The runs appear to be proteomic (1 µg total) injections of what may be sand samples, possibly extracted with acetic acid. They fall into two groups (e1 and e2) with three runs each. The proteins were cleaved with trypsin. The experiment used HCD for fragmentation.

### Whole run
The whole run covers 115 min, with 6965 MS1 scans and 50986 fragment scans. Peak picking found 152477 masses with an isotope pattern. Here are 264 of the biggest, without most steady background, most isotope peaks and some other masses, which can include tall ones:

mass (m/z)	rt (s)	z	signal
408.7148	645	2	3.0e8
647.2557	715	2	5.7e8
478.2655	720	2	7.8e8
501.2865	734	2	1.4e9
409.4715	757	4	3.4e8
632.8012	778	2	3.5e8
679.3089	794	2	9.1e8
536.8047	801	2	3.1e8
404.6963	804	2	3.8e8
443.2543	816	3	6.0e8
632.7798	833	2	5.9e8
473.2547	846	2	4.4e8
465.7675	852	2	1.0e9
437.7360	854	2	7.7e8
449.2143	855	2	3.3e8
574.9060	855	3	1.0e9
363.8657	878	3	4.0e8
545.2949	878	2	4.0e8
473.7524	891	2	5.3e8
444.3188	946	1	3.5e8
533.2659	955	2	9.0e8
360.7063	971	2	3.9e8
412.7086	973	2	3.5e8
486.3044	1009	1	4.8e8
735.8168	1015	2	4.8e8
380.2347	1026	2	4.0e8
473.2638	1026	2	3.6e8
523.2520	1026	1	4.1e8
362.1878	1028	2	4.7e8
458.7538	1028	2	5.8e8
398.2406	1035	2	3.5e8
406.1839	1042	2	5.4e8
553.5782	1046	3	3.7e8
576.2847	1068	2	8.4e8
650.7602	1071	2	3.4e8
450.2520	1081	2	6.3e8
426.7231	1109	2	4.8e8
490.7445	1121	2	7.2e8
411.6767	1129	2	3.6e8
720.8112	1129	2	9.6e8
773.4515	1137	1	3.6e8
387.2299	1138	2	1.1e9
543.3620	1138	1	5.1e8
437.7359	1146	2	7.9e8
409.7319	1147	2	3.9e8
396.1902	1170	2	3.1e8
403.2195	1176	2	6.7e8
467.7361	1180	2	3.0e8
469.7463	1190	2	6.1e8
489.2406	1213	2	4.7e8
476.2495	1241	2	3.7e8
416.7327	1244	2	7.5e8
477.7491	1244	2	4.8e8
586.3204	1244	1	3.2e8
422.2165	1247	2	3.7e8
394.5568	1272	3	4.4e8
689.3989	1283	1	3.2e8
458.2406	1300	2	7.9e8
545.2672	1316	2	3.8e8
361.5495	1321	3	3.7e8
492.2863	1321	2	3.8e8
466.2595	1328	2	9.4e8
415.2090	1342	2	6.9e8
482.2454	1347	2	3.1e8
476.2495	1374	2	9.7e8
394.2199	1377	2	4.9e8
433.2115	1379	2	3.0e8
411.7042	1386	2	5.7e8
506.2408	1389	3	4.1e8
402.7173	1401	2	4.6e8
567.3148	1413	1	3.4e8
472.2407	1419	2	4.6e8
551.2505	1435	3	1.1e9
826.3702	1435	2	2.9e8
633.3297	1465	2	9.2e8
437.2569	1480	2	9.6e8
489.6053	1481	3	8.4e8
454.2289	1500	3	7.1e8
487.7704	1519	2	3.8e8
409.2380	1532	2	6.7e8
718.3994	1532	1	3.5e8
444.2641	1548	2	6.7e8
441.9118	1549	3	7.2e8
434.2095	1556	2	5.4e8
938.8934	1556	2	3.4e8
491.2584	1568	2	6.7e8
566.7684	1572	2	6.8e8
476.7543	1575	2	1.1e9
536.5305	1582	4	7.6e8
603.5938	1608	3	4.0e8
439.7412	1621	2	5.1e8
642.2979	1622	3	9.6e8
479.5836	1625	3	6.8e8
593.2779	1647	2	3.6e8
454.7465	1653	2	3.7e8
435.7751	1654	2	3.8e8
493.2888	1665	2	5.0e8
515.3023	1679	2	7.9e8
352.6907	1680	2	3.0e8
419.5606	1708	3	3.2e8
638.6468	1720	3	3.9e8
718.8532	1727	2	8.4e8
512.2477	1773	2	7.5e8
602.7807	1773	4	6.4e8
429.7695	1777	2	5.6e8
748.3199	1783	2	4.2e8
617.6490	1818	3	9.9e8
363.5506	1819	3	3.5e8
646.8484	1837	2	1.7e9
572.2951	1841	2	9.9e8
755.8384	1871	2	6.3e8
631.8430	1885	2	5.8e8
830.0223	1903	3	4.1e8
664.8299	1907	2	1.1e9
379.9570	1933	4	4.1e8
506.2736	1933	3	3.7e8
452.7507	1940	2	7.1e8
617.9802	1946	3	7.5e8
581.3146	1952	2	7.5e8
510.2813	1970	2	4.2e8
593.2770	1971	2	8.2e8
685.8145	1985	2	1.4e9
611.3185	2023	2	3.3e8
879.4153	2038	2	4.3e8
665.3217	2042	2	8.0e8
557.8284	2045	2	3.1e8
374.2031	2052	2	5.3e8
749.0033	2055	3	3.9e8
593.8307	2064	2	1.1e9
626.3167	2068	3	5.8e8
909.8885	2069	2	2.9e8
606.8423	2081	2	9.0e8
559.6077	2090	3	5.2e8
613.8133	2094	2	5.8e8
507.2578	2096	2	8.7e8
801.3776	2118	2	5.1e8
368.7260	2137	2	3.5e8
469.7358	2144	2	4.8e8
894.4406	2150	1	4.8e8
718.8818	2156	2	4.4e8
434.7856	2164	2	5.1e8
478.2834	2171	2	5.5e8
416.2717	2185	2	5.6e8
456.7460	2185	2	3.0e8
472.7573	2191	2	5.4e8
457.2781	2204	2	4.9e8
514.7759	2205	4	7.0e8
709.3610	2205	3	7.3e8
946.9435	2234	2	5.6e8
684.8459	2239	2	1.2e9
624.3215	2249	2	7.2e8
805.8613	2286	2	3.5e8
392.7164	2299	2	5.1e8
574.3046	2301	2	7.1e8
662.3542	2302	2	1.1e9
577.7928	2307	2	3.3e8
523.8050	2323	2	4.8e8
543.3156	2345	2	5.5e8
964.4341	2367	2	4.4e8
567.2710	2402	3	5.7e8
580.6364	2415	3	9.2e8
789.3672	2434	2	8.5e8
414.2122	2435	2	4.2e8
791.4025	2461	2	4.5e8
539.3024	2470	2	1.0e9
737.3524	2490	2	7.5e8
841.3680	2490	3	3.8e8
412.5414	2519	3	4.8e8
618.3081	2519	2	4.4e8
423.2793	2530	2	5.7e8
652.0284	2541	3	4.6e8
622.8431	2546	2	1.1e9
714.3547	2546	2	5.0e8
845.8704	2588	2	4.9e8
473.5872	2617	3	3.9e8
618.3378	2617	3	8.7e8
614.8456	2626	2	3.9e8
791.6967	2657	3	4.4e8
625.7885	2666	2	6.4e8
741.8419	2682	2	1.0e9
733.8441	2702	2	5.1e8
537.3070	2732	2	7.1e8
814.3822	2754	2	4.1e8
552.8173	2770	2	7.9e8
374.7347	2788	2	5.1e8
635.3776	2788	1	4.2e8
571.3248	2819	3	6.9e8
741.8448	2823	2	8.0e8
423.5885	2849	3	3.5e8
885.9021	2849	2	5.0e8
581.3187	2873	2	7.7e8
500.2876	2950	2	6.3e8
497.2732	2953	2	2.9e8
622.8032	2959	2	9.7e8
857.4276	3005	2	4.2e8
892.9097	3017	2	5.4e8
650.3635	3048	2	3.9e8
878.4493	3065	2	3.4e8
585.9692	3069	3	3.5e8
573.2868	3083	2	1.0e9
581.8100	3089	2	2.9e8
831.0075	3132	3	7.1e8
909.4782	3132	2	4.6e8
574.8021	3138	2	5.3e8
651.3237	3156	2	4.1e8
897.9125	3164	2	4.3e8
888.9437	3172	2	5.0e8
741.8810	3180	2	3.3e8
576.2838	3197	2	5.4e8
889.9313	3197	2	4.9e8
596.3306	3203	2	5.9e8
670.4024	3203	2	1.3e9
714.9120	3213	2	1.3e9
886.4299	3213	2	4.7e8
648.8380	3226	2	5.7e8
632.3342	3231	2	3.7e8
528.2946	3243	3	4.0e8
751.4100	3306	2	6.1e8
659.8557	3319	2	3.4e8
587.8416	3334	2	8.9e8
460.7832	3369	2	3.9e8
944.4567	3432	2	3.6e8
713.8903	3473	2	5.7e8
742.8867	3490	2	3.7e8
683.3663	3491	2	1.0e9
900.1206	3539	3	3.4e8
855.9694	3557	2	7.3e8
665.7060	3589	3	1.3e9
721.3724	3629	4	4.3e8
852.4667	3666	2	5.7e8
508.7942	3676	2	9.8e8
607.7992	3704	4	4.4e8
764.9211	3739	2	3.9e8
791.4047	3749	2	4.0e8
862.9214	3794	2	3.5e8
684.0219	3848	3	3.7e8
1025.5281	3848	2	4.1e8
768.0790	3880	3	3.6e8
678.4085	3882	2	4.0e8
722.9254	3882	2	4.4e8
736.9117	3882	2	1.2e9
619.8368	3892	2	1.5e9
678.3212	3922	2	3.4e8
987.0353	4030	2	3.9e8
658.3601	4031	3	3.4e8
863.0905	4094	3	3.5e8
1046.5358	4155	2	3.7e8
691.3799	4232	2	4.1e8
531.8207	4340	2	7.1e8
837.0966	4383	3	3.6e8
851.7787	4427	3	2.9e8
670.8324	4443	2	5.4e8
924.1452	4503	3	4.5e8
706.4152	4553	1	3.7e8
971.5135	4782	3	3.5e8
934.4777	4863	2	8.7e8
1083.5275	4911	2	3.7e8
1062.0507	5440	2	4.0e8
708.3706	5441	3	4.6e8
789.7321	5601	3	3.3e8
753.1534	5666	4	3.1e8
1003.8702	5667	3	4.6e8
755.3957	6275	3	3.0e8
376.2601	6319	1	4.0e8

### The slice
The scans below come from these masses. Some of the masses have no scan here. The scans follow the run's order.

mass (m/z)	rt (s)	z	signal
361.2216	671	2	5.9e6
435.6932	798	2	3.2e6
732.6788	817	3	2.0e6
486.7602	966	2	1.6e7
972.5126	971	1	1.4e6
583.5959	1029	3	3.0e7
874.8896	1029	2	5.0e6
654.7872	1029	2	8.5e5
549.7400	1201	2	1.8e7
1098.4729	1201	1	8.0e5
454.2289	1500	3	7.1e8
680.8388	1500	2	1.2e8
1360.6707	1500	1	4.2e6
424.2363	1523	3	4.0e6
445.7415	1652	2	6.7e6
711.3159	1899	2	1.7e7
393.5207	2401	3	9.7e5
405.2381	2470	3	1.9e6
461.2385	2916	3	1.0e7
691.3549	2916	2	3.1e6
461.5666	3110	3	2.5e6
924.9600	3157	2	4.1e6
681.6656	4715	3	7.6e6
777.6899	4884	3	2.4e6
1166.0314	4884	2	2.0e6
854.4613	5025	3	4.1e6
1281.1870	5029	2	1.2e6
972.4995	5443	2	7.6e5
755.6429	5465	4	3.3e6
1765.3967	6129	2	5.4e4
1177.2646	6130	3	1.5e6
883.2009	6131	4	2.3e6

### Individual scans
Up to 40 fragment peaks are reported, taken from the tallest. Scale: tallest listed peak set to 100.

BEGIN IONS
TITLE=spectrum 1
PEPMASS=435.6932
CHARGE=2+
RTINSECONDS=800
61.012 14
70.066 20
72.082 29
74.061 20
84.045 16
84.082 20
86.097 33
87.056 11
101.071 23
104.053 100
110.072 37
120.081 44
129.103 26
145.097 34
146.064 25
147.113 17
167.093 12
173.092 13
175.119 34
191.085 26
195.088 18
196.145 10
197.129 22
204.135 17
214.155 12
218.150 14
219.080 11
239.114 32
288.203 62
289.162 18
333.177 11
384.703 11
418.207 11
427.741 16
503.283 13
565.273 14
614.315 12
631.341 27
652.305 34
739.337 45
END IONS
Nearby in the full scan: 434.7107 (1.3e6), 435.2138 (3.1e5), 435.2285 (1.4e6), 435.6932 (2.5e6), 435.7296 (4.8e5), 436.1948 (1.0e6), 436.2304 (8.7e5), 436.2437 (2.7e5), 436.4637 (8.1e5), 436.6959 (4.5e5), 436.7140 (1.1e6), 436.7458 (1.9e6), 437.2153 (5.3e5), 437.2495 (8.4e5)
Call: MSSFENR (prob. 99%)
Matched peaks: y1+ 175.119, y2+ 289.162, y3+ 418.207, y4+ 565.273, y5+ 652.305, y6+ 739.337, b2+ 219.080, a2+ 191.085, imm(E-H2O) 84.045, imm(N) 87.056, imm(M) 104.053, imm(F) 120.081

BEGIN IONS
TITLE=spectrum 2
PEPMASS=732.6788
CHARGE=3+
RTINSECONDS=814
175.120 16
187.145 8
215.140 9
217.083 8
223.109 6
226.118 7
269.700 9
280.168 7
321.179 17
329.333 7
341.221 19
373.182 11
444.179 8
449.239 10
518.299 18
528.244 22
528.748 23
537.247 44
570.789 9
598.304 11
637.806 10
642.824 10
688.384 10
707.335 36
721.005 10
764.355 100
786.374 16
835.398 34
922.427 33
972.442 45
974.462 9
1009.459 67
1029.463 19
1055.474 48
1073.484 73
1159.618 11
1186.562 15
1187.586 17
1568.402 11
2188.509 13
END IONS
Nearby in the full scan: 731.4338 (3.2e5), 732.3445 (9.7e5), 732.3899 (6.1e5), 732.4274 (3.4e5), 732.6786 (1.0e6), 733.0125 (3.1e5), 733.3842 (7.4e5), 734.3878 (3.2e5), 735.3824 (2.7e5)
Call: ESRPQTSADTISSAGGSNQSSK with an M+1 precursor (prob. 99%)
Matched peaks: y3+ 321.179, y4+ 449.239, y7+ 707.335, y8+ 764.355, y9+ 835.398, y10+ 922.427, y11+ 1009.459, b2+ 217.083, b3+ 373.182, b5+ 598.304, b7+ 786.374, b9+ 972.442, b10+ 1073.484, b10++ 537.247, b11+ 1186.562, b10-H2O+ 1055.474, b10-H2O++ 528.244, int(TI-CO) 187.145, int(TI) 215.140, int(PQ) 226.118, b10-H2O++ isotope 528.748

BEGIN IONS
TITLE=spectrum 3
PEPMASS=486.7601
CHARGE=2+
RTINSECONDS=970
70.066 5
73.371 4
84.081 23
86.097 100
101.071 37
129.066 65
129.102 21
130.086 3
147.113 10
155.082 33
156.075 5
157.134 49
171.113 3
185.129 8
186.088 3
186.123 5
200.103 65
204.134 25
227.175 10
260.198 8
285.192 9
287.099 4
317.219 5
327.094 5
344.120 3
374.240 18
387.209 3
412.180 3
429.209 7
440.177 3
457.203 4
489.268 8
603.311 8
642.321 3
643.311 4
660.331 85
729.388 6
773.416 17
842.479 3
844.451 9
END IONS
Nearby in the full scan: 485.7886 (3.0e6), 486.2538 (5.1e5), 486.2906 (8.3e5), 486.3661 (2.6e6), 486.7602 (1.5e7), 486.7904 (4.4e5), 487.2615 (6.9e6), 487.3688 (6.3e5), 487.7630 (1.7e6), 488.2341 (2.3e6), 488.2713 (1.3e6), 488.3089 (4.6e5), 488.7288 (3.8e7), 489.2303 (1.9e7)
Call: GAAIGNDGLGK (prob. 99%)
Matched peaks: y1+ 147.113, y2+ 204.134, y3+ 317.219, y4+ 374.240, y5+ 489.268, y6+ 603.311, y7+ 660.331, y8+ 773.416, y8++ 387.209, y9+ 844.451, b2+ 129.066, b3+ 200.103, y1-H2O+ 129.102, y1-NH3+ 130.086, y2-H2O+ 186.123, y7-H2O+ 642.321, y7-NH3+ 643.311, a2+ 101.071, int(AI-CO) 157.134, int(IG) 171.113, int(AI) 185.129, int(GND) 287.099, int(GNDG) 344.120, imm(K-NH3) 84.081, imm(L/I) 86.097

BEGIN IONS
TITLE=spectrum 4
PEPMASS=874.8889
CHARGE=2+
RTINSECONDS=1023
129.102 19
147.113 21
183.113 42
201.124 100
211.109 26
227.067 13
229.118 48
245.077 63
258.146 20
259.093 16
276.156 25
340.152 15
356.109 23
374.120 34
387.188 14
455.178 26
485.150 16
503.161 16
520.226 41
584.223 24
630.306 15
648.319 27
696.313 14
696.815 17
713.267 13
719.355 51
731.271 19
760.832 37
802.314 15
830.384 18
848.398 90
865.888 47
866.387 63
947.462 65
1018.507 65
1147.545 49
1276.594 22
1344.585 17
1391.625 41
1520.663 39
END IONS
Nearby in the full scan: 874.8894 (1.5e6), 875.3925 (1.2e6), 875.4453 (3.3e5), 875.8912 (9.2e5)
Call: EVEDEEAVEAKDEEK (prob. 99%)
Matched peaks: y1+ 147.113, y2+ 276.156, y4+ 520.226, y5+ 648.319, y6+ 719.355, y7+ 848.398, y8+ 947.462, y9+ 1018.507, y10+ 1147.545, y11+ 1276.594, y12+ 1391.625, y12++ 696.313, y13+ 1520.663, y13++ 760.832, b2+ 229.118, b6+ 731.271, b7+ 802.314, b12+ 1344.585, y1-H2O+ 129.102, y2-H2O+ 258.146, y3-H2O+ 387.188, y5-H2O+ 630.306, y7-H2O+ 830.384, b2-H2O+ 211.109, b3-H2O+ 340.152, b4-H2O+ 455.178, b5-H2O+ 584.223, b6-H2O+ 713.267, a2+ 201.124, precursor-H2O++ 865.888, precursor-NH3++ 866.387, int(ED-H2O) 227.067, int(ED) 245.077, int(EE) 259.093, int(EDE-H2O) 356.109, int(EDE) 374.120, int(EDEE) 503.161, y12++ isotope 696.815

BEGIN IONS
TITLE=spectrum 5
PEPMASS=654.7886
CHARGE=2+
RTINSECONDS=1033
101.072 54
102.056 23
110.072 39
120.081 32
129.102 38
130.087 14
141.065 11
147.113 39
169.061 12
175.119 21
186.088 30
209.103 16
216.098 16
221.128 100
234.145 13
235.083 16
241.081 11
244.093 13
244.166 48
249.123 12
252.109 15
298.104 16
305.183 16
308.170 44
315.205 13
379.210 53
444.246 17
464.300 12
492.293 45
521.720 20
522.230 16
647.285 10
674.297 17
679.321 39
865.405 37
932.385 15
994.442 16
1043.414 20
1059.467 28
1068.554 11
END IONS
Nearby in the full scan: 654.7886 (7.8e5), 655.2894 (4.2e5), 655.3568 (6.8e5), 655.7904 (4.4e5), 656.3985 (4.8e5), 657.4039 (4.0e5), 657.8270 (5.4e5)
Call: TFQEEDDEAPK (prob. 90%); ANEEWGTSEASK (prob. 5%)
Matched peaks, taking the likeliest candidate: y1+ 147.113, y2+ 244.166, y3+ 315.205, y4+ 444.246, y6+ 674.297, y8+ 932.385, b2+ 249.123, y1-H2O+ 129.102, y1-NH3+ 130.087, y9-NH3+ 1043.414, y9-H2O++ 521.720, a2+ 221.128, imm(Q) 101.072, imm(E) 102.056, imm(F) 120.081

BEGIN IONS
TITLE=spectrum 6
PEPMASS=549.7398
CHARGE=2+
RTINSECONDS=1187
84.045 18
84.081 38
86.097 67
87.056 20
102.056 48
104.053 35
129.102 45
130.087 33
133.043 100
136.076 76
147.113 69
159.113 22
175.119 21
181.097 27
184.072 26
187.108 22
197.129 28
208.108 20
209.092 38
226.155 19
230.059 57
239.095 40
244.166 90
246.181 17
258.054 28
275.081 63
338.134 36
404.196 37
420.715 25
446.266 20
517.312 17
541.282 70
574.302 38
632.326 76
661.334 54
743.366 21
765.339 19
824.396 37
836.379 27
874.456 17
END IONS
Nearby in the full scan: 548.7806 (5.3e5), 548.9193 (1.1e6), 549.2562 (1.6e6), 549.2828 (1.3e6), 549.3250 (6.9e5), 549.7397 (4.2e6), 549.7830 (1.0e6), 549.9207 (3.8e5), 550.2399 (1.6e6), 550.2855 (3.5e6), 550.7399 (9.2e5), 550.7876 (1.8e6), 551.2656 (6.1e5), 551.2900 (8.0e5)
Call: C[Carbamidomethyl]NYSGLC[Carbamidomethyl]PK (prob. 99%)
Matched peaks: y1+ 147.113, y2+ 244.166, y3+ 404.196, y5+ 574.302, y6+ 661.334, y7+ 824.396, b2+ 275.081, y1-H2O+ 129.102, y1-NH3+ 130.087, y2-H2O+ 226.155, b2-NH3+ 258.054, a1+ 133.043, imm(K-NH3) 84.081, imm(L/I) 86.097, imm(N) 87.056, imm(Y) 136.076

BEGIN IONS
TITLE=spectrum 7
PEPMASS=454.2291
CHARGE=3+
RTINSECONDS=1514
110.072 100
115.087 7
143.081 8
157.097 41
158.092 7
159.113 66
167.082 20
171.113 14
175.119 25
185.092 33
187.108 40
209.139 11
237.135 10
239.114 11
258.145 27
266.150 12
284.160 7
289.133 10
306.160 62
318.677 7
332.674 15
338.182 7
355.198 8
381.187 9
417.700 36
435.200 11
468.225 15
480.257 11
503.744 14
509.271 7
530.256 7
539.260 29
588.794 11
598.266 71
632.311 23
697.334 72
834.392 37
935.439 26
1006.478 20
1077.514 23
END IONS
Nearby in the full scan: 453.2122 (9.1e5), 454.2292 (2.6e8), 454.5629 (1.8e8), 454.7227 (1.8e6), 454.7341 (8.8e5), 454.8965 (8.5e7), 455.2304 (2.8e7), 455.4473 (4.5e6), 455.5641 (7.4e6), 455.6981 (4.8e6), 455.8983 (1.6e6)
Call: PSVAATHVYEMR (prob. 99%)
Matched peaks: y1+ 175.119, y2+ 306.160, y3+ 435.200, y4+ 598.266, y5+ 697.334, y6+ 834.392, y6++ 417.700, y7+ 935.439, y7++ 468.225, y8+ 1006.478, y8++ 503.744, y9+ 1077.514, y9++ 539.260, y10++ 588.794, y11++ 632.311, b2+ 185.092, b3+ 284.160, b4+ 355.198, b7++ 332.674, y1-NH3+ 158.092, y2-NH3+ 289.133, y9-H2O++ 530.256, b2-H2O+ 167.082, b3-H2O+ 266.150, b6-H2O+ 509.271, a2+ 157.097, int(AA-CO) 115.087, int(AA) 143.081, int(SV-CO) 159.113, int(VA) 171.113, int(SV) 187.108, int(HV-CO) 209.139, int(HV) 237.135, int(TH) 239.114, int(SVA) 258.145, int(THV) 338.182, int(AATH) 381.187, imm(H) 110.072

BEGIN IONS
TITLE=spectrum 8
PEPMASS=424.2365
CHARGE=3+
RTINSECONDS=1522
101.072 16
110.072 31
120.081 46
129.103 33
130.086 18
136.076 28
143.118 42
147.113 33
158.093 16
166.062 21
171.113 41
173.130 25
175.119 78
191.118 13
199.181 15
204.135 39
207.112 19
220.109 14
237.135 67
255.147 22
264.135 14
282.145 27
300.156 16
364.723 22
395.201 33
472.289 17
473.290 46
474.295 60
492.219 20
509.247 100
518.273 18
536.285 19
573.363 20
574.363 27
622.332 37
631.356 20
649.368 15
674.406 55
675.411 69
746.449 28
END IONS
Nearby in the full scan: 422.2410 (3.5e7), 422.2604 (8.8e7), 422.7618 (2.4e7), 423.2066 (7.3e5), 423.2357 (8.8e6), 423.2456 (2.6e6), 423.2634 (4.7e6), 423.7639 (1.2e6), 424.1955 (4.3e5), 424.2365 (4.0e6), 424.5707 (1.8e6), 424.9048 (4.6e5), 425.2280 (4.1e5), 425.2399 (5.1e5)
Call: VHPTTIINGYR (prob. 99%)
Matched peaks: y1+ 175.119, y3+ 395.201, y4+ 509.247, y5+ 622.332, b2+ 237.135, b5+ 536.285, b6+ 649.368, y1-NH3+ 158.093, y4-NH3+ 492.219, b5-H2O+ 518.273, b6-H2O+ 631.356, int(PTT-H2O) 282.145, int(PTT) 300.156, imm(H) 110.072, imm(Y) 136.076

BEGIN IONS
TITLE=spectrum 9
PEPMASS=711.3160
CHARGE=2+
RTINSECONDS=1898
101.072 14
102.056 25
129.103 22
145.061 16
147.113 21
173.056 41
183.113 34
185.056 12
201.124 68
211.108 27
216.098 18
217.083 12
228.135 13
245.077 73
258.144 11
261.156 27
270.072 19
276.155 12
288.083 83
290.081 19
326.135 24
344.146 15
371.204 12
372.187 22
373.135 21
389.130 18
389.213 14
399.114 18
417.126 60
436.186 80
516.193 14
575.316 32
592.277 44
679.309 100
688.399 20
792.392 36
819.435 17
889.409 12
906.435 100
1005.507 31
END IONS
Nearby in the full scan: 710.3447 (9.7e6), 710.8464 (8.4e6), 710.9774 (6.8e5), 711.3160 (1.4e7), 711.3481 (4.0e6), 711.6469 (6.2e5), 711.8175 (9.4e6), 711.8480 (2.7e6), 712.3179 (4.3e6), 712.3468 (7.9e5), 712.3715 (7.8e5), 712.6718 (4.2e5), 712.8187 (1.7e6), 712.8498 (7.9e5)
Call: DGDEVNLSGVC[Carbamidomethyl]EK (prob. 99%)
Matched peaks: y1+ 147.113, y2+ 276.155, y3+ 436.186, y5+ 592.277, y6+ 679.309, y7+ 792.392, y8+ 906.435, y9+ 1005.507, b2+ 173.056, b3+ 288.083, b4+ 417.126, b5+ 516.193, y1-H2O+ 129.103, y2-H2O+ 258.144, y8-NH3+ 889.409, b3-H2O+ 270.072, b4-H2O+ 399.114, a2+ 145.061, a4+ 389.130, int(LS-H2O) 183.113, int(LS) 201.124, int(DE-CO) 217.083, int(NL) 228.135, int(DE) 245.077, int(C[Carbamidomethyl]E) 290.081, int(DEV-H2O) 326.135, int(DEV) 344.146, int(NLSG) 372.187, imm(E) 102.056

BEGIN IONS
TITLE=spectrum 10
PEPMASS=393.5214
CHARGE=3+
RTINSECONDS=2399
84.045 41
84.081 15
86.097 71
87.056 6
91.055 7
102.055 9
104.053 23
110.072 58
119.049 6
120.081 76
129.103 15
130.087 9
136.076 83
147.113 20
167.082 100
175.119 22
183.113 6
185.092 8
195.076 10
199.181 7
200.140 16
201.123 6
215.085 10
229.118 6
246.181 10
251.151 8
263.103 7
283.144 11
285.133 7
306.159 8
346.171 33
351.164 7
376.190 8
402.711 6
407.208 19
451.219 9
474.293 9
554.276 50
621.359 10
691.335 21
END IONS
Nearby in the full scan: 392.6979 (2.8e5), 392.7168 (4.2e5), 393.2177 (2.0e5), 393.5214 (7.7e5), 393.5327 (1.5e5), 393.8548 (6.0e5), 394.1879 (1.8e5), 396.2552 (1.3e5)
Call: EMNLHFTMR (prob. 99%)
Matched peaks: y1+ 175.119, y2+ 306.159, y3+ 407.208, y4+ 554.276, y5+ 691.335, y5++ 346.171, y6++ 402.711, y7-NH3++ 451.219, a1+ 102.055, int(LH) 251.151, int(HF) 285.133, imm(E-H2O) 84.045, imm(L/I) 86.097, imm(N) 87.056, imm(M) 104.053, imm(H) 110.072, imm(F) 120.081

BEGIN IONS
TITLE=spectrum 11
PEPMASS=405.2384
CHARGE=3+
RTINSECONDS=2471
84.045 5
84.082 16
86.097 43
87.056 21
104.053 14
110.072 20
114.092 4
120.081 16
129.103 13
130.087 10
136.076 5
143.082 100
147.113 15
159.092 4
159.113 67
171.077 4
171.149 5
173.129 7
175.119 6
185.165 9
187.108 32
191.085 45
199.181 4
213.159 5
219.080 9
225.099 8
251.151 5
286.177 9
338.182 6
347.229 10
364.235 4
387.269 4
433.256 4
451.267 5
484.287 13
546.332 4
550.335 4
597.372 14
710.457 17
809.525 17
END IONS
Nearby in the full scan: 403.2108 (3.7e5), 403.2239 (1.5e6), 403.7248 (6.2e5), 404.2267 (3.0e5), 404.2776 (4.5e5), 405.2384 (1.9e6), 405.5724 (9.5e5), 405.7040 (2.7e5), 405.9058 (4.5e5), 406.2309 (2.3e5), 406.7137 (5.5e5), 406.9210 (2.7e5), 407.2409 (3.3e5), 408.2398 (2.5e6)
Call: SMSVVLLHSIK (prob. 99%)
Matched peaks: y1+ 147.113, y3+ 347.229, y4+ 484.287, y5+ 597.372, y6+ 710.457, y7+ 809.525, b2+ 219.080, y1-H2O+ 129.103, y1-NH3+ 130.087, a2+ 191.085, int(SVV) 286.177, int(LHS) 338.182, int(LLH) 364.235, int(LLHS) 451.267, imm(K-NH3) 84.082, imm(L/I) 86.097, imm(M) 104.053, imm(H) 110.072

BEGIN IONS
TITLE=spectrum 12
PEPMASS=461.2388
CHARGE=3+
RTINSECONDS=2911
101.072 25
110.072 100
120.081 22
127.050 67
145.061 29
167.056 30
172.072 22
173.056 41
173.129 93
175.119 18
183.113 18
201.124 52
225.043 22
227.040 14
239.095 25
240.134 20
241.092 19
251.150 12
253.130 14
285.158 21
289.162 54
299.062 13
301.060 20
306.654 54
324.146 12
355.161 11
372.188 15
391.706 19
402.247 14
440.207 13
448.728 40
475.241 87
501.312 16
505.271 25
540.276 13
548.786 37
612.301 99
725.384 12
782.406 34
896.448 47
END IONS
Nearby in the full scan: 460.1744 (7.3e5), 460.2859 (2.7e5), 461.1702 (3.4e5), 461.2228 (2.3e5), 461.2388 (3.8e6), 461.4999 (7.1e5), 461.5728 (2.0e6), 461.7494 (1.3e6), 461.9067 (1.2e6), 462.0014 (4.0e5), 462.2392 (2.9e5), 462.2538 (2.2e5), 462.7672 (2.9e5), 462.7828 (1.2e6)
Call: GDLSLNGIHWGGR (prob. 99%)
Matched peaks: y1+ 175.119, y3+ 289.162, y4+ 475.241, y5+ 612.301, y5++ 306.654, y6+ 725.384, y7+ 782.406, y7++ 391.706, y8+ 896.448, y8++ 448.728, y9++ 505.271, y10++ 548.786, b2+ 173.056, y10-NH3++ 540.276, b4-H2O+ 355.161, a2+ 145.061, int(NG) 172.072, int(LS-CO) 173.129, int(LS-H2O) 183.113, int(LS) 201.124, int(IH) 251.150, int(LNG) 285.158, int(HW) 324.146, int(SLNG) 372.188, imm(H) 110.072

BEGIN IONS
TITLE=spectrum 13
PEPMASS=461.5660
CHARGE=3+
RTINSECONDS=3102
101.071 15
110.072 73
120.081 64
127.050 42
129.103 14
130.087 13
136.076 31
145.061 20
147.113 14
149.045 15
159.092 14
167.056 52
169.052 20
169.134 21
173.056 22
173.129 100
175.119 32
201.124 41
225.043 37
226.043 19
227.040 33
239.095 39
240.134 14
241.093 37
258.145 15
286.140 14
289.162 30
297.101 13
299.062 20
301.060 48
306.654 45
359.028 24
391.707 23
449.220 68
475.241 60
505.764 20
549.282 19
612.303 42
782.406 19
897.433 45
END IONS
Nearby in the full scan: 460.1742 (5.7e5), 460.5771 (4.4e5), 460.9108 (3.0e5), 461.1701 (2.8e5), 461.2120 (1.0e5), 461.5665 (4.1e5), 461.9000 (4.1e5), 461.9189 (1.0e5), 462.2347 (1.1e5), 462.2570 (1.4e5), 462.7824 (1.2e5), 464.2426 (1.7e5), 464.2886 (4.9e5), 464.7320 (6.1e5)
Against scan 12, this peptide measures about 0.98 Da heavier. The peaks in common include scan 12's b2+, y1+, y3+, y4+, y5+, y5++, y7+ and y7++. Moved by the same mass, divided by the ion's charge: that scan's y8+ to 897.433, y8++ to 449.220, y9++ to 505.764, y10++ to 549.282.
Call: GDLSLN[Deamidated]GIHWGGR (prob. 99%)
Matched peaks: y1+ 175.119, y3+ 289.162, y4+ 475.241, y5+ 612.303, y5++ 306.654, y7+ 782.406, y7++ 391.707, y8+ 897.433, y8++ 449.220, y9++ 505.764, y10++ 549.282, b2+ 173.056, b3+ 286.140, a2+ 145.061, a3+ 258.145, int(LS-CO) 173.129, int(LS) 201.124, imm(H) 110.072, imm(W) 159.092

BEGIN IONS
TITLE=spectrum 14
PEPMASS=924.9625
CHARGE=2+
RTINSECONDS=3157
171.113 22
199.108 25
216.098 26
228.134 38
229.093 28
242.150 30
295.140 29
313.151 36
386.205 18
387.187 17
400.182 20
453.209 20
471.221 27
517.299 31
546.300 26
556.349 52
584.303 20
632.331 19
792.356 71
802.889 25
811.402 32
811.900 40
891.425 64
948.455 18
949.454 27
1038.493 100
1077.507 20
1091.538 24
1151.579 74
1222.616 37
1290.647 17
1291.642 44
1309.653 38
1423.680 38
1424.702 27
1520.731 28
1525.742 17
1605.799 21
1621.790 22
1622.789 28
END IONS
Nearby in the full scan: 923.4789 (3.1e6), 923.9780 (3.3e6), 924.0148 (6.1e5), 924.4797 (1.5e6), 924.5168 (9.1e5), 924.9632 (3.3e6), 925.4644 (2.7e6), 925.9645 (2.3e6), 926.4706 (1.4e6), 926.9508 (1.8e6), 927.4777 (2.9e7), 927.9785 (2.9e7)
Call: INPTNSALFVC[Carbamidomethyl]DLQEK (prob. 99%)
Matched peaks: y4+ 517.299, y5+ 632.331, y6+ 792.356, y7+ 891.425, y8+ 1038.493, y9+ 1151.579, y10+ 1222.616, y11+ 1309.653, y12+ 1423.680, y14+ 1621.790, y14++ 811.402, b2+ 228.134, y3-H2O+ 386.205, y3-NH3+ 387.187, y11-H2O+ 1291.642, y14-NH3++ 802.889, int(PT-CO) 171.113, int(PT) 199.108, int(TN) 216.098, int(LQ) 242.150, int(NPT-H2O) 295.140, int(NPT) 313.151, int(PTNS) 400.182, int(PTNSA) 471.221, int(PTNSAL) 584.303, y14++ isotope 811.900, y14+ isotope 1622.789

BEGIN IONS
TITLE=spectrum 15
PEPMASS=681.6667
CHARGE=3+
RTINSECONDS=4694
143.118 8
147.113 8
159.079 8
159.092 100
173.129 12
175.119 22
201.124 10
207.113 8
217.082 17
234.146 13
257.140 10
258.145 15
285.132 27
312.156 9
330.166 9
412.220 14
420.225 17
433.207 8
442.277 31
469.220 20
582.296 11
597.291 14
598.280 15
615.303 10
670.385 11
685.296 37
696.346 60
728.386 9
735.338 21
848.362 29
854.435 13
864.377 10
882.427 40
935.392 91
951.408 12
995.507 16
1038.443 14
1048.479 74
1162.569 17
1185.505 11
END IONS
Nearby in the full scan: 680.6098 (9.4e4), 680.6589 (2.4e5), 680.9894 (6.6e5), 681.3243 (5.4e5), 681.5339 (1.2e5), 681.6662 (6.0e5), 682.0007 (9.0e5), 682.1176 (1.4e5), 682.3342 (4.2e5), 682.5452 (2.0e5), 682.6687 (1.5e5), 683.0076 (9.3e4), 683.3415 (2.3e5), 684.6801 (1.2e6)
Call: HFPSINWLISYSEYMR (prob. 99%)
Matched peaks: y1+ 175.119, y5+ 685.296, y6+ 848.362, y7+ 935.392, y8+ 1048.479, b2+ 285.132, b4+ 469.220, b5+ 582.296, b6+ 696.346, b7+ 882.427, b8+ 995.507, b7-NH3++ 433.207, a2+ 257.140, a7+ 854.435, int(SI-CO) 173.129, int(SI) 201.124, int(SE) 217.082, int(PSIN) 412.220, imm(W) 159.092

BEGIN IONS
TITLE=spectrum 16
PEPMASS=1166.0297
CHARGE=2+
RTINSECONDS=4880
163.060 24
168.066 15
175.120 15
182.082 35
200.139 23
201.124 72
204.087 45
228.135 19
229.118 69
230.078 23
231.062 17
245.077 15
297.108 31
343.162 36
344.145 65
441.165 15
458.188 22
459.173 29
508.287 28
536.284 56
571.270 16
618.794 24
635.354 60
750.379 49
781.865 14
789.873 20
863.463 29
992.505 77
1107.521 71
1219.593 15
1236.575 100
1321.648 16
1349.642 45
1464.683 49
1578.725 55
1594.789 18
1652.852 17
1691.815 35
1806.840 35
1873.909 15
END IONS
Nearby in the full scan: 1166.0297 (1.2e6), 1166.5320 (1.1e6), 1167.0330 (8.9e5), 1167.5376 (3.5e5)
Call: VDLAHVDLEDELDNIDLDDY (prob. 99%)
Matched peaks: y1+ 182.082, y2+ 297.108, b5+ 536.284, b6+ 635.354, b7+ 750.379, b8+ 863.463, b9+ 992.505, b10+ 1107.521, b11+ 1236.575, b11++ 618.794, b13+ 1464.683, b14+ 1578.725, b14++ 789.873, b15+ 1691.815, b16+ 1806.840, a5+ 508.287, int(NI-CO) 200.139, int(DL-CO) 201.124, int(NI) 228.135, int(DL) 229.118, int(DN) 230.078, int(DD) 231.062, int(ED) 245.077, int(LDN) 343.162, int(DLD) 344.145, int(DNID) 458.188, int(DLDD) 459.173

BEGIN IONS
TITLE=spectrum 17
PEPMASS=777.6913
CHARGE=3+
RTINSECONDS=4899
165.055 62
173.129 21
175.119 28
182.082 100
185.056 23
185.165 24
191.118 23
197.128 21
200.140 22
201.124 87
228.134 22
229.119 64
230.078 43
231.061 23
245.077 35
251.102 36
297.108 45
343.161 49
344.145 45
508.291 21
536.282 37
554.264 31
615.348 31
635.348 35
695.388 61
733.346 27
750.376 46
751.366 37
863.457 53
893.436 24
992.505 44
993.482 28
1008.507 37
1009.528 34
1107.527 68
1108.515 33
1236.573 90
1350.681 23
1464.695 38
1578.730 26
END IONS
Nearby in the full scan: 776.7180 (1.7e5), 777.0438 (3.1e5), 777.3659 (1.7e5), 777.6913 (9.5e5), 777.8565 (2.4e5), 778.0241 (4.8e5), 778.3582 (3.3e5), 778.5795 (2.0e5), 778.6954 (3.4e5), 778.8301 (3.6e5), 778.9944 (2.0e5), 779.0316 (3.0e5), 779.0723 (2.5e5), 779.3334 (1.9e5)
Same neutral mass as scan 16, at another charge and at about the same time. The peaks in common include scan 16's b8+, b9+, b10+, b11+, b13+, b14+, y1+ and y2+.
Call: VDLAHVDLEDELDNIDLDDY (prob. 99%)
Matched peaks: y1+ 182.082, y2+ 297.108, b5+ 536.282, b6+ 635.348, b7+ 750.376, b8+ 863.457, b9+ 992.505, b10+ 1107.527, b10++ 554.264, b11+ 1236.573, b13+ 1464.695, b14+ 1578.730, a5+ 508.291, int(LDN) 343.161, int(DLD) 344.145

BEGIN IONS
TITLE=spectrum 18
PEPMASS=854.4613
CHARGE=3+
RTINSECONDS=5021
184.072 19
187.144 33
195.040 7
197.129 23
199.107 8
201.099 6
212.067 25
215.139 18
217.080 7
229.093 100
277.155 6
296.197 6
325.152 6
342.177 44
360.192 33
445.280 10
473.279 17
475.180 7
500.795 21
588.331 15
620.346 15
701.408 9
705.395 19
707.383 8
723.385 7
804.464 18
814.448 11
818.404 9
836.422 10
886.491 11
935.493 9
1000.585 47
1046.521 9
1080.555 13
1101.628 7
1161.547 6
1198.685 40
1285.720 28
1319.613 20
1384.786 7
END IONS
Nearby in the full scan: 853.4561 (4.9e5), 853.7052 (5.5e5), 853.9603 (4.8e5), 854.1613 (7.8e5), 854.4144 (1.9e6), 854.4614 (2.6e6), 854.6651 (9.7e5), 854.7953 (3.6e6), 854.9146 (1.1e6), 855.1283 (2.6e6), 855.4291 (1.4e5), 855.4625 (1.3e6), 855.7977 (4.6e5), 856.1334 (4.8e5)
Call: NNIPVYLFSEVSPTPVVSWATIK (prob. 90%)
Matched peaks: y6+ 705.395, y7+ 804.464, y9+ 1000.585, y9++ 500.795, y10+ 1101.628, y11+ 1198.685, y12+ 1285.720, y13+ 1384.786, b2+ 229.093, b3+ 342.177, b7+ 814.448, b2-NH3+ 212.067, b3-NH3+ 325.152, a2+ 201.099, int(TI-CO) 187.144, int(PV) 197.129, int(PT) 199.107, int(TI) 215.139, int(SE) 217.080, int(YL) 277.155, int(PVV) 296.197, int(PVY) 360.192, int(IPVY) 473.279, int(PVYLF) 620.346, int(PVYLFS) 707.383

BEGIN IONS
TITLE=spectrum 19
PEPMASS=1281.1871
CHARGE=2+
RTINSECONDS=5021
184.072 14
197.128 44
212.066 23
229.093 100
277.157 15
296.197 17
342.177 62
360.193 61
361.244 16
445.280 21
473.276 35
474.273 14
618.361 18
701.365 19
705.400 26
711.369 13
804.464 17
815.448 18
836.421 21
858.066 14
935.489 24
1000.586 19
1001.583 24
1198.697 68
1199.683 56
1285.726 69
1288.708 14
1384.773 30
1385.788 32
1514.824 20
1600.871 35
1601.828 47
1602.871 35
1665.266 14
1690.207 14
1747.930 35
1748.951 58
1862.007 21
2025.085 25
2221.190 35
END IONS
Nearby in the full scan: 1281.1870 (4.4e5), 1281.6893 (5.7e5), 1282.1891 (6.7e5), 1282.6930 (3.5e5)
Same neutral mass as scan 18, in a different charge state and at about the same time. Shared peaks include that scan's b2+, b3+, y6+, y7+, y9+, y11+, y12+ and y13+.
Call: NNIPVYLFSEVSPTPVVSWATIK (prob. 99%)
Matched peaks: y3+ 361.244, y5+ 618.361, y6+ 705.400, y7+ 804.464, y9+ 1000.586, y11+ 1198.697, y12+ 1285.726, y13+ 1384.773, y15+ 1600.871, y16+ 1747.930, b2+ 229.093, b3+ 342.177, b6+ 701.365, b2-NH3+ 212.066, int(PV) 197.128, int(YL) 277.157, int(PVV) 296.197, int(PVY) 360.193, int(IPVY) 473.276, y13+ isotope 1385.788

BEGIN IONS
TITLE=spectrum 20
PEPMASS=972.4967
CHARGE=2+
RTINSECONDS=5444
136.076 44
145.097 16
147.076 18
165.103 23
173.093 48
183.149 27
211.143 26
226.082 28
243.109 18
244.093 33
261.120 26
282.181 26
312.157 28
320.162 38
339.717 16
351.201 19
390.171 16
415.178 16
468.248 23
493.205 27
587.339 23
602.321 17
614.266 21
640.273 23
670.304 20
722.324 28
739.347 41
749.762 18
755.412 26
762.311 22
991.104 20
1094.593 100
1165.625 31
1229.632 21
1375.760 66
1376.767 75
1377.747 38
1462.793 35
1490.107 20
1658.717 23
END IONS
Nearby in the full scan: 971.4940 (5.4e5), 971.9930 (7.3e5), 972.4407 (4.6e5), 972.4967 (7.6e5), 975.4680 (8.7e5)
Call: TAFC[Carbamidomethyl]SPLAPIEQYLFGK with an M+2 precursor (prob. 99%)
Matched peaks: y3+ 351.201, y6+ 755.412, y9+ 1094.593, y10+ 1165.625, y12+ 1375.760, y13+ 1462.793, b2+ 173.093, b3+ 320.162, a2+ 145.097, int(PLA) 282.181, int(PIEQ) 468.248, imm(Y) 136.076, y12+ isotope 1376.767

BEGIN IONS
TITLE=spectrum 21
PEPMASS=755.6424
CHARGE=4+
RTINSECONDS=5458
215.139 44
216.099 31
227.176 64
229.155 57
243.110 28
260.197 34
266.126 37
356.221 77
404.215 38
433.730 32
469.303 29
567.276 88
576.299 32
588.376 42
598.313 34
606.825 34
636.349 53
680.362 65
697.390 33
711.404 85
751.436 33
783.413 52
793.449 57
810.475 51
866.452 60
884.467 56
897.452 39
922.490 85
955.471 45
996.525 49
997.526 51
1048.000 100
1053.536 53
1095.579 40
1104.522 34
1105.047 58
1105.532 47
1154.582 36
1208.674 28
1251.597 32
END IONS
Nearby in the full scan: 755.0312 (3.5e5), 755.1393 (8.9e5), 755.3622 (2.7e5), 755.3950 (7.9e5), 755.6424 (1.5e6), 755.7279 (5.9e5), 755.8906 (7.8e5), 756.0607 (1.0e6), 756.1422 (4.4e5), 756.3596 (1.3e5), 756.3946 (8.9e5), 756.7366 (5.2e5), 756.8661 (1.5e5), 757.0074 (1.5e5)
Call: LIEIQNVLGEDMDTTHLVNMYTNLLK with an M+2 precursor (prob. 99%)
Matched peaks: y2+ 260.197, y5+ 588.376, y6+ 751.436, y8+ 996.525, y9+ 1095.579, y10+ 1208.674, y15++ 897.452, y18++ 1048.000, b2+ 227.176, b3+ 356.221, b4+ 469.303, b6+ 711.404, b7+ 810.475, b7-NH3+ 793.449, y8+ isotope 997.526

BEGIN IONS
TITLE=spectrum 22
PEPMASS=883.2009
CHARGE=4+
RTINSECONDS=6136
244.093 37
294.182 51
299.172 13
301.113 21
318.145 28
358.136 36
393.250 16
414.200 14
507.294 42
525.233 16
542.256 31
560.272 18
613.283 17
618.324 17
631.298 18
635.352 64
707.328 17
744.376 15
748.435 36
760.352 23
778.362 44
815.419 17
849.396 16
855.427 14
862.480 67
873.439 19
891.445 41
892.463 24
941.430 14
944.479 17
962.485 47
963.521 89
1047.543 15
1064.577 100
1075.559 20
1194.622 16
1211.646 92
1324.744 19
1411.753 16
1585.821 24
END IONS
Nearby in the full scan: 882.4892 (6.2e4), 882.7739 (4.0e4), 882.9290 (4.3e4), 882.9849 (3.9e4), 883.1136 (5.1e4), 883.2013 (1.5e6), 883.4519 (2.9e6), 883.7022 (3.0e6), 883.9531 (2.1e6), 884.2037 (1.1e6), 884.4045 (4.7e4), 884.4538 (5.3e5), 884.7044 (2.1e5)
Call: FSTLEEAIAINNEVDQGLSSSLFTTNIQNVFK (prob. 99%)
Matched peaks: y2+ 294.182, y3+ 393.250, y4+ 507.294, y5+ 635.352, y6+ 748.435, y7+ 862.480, y8+ 963.521, y9+ 1064.577, y10+ 1211.646, y12+ 1411.753, y14+ 1585.821, b6+ 707.328, b7+ 778.362, b8+ 891.445, b9+ 962.485, b10+ 1075.559, y5-NH3+ 618.324, y9-NH3+ 1047.543, y10-NH3+ 1194.622, b3-H2O+ 318.145, b5-H2O+ 560.272, b7-H2O+ 760.352, b8-H2O+ 873.439, b9-H2O+ 944.479, int(NE) 244.093, int(AIN) 299.172, int(DQG) 301.113, int(NNE) 358.136, int(DQGL) 414.200

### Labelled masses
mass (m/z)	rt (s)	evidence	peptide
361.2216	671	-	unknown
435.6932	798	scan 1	MSSFENR
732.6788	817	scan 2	ESRPQTSADTISSAGGSNQSSK with an M+1 precursor
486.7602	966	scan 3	GAAIGNDGLGK
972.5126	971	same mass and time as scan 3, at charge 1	GAAIGNDGLGK
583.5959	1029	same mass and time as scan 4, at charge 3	EVEDEEAVEAKDEEK
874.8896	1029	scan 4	EVEDEEAVEAKDEEK
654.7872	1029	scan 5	TFQEEDDEAPK
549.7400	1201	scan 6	C[Carbamidomethyl]NYSGLC[Carbamidomethyl]PK
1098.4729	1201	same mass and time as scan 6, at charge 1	C[Carbamidomethyl]NYSGLC[Carbamidomethyl]PK
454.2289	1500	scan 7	PSVAATHVYEMR
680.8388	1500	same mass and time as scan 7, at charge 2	PSVAATHVYEMR
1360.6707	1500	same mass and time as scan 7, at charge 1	PSVAATHVYEMR
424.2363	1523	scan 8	VHPTTIINGYR
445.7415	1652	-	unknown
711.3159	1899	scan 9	DGDEVNLSGVC[Carbamidomethyl]EK
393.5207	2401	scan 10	EMNLHFTMR
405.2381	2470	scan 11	SMSVVLLHSIK
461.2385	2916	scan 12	GDLSLNGIHWGGR
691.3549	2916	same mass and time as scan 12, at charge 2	GDLSLNGIHWGGR
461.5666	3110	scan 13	GDLSLN[Deamidated]GIHWGGR
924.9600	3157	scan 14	INPTNSALFVC[Carbamidomethyl]DLQEK
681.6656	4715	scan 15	HFPSINWLISYSEYMR
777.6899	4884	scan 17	VDLAHVDLEDELDNIDLDDY
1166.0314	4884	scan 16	VDLAHVDLEDELDNIDLDDY
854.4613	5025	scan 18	NNIPVYLFSEVSPTPVVSWATIK
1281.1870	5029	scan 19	NNIPVYLFSEVSPTPVVSWATIK
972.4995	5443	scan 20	TAFC[Carbamidomethyl]SPLAPIEQYLFGK with an M+2 precursor
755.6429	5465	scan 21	LIEIQNVLGEDMDTTHLVNMYTNLLK with an M+2 precursor
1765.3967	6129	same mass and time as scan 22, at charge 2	FSTLEEAIAINNEVDQGLSSSLFTTNIQNVFK
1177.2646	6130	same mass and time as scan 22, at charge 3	FSTLEEAIAINNEVDQGLSSSLFTTNIQNVFK
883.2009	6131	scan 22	FSTLEEAIAINNEVDQGLSSSLFTTNIQNVFK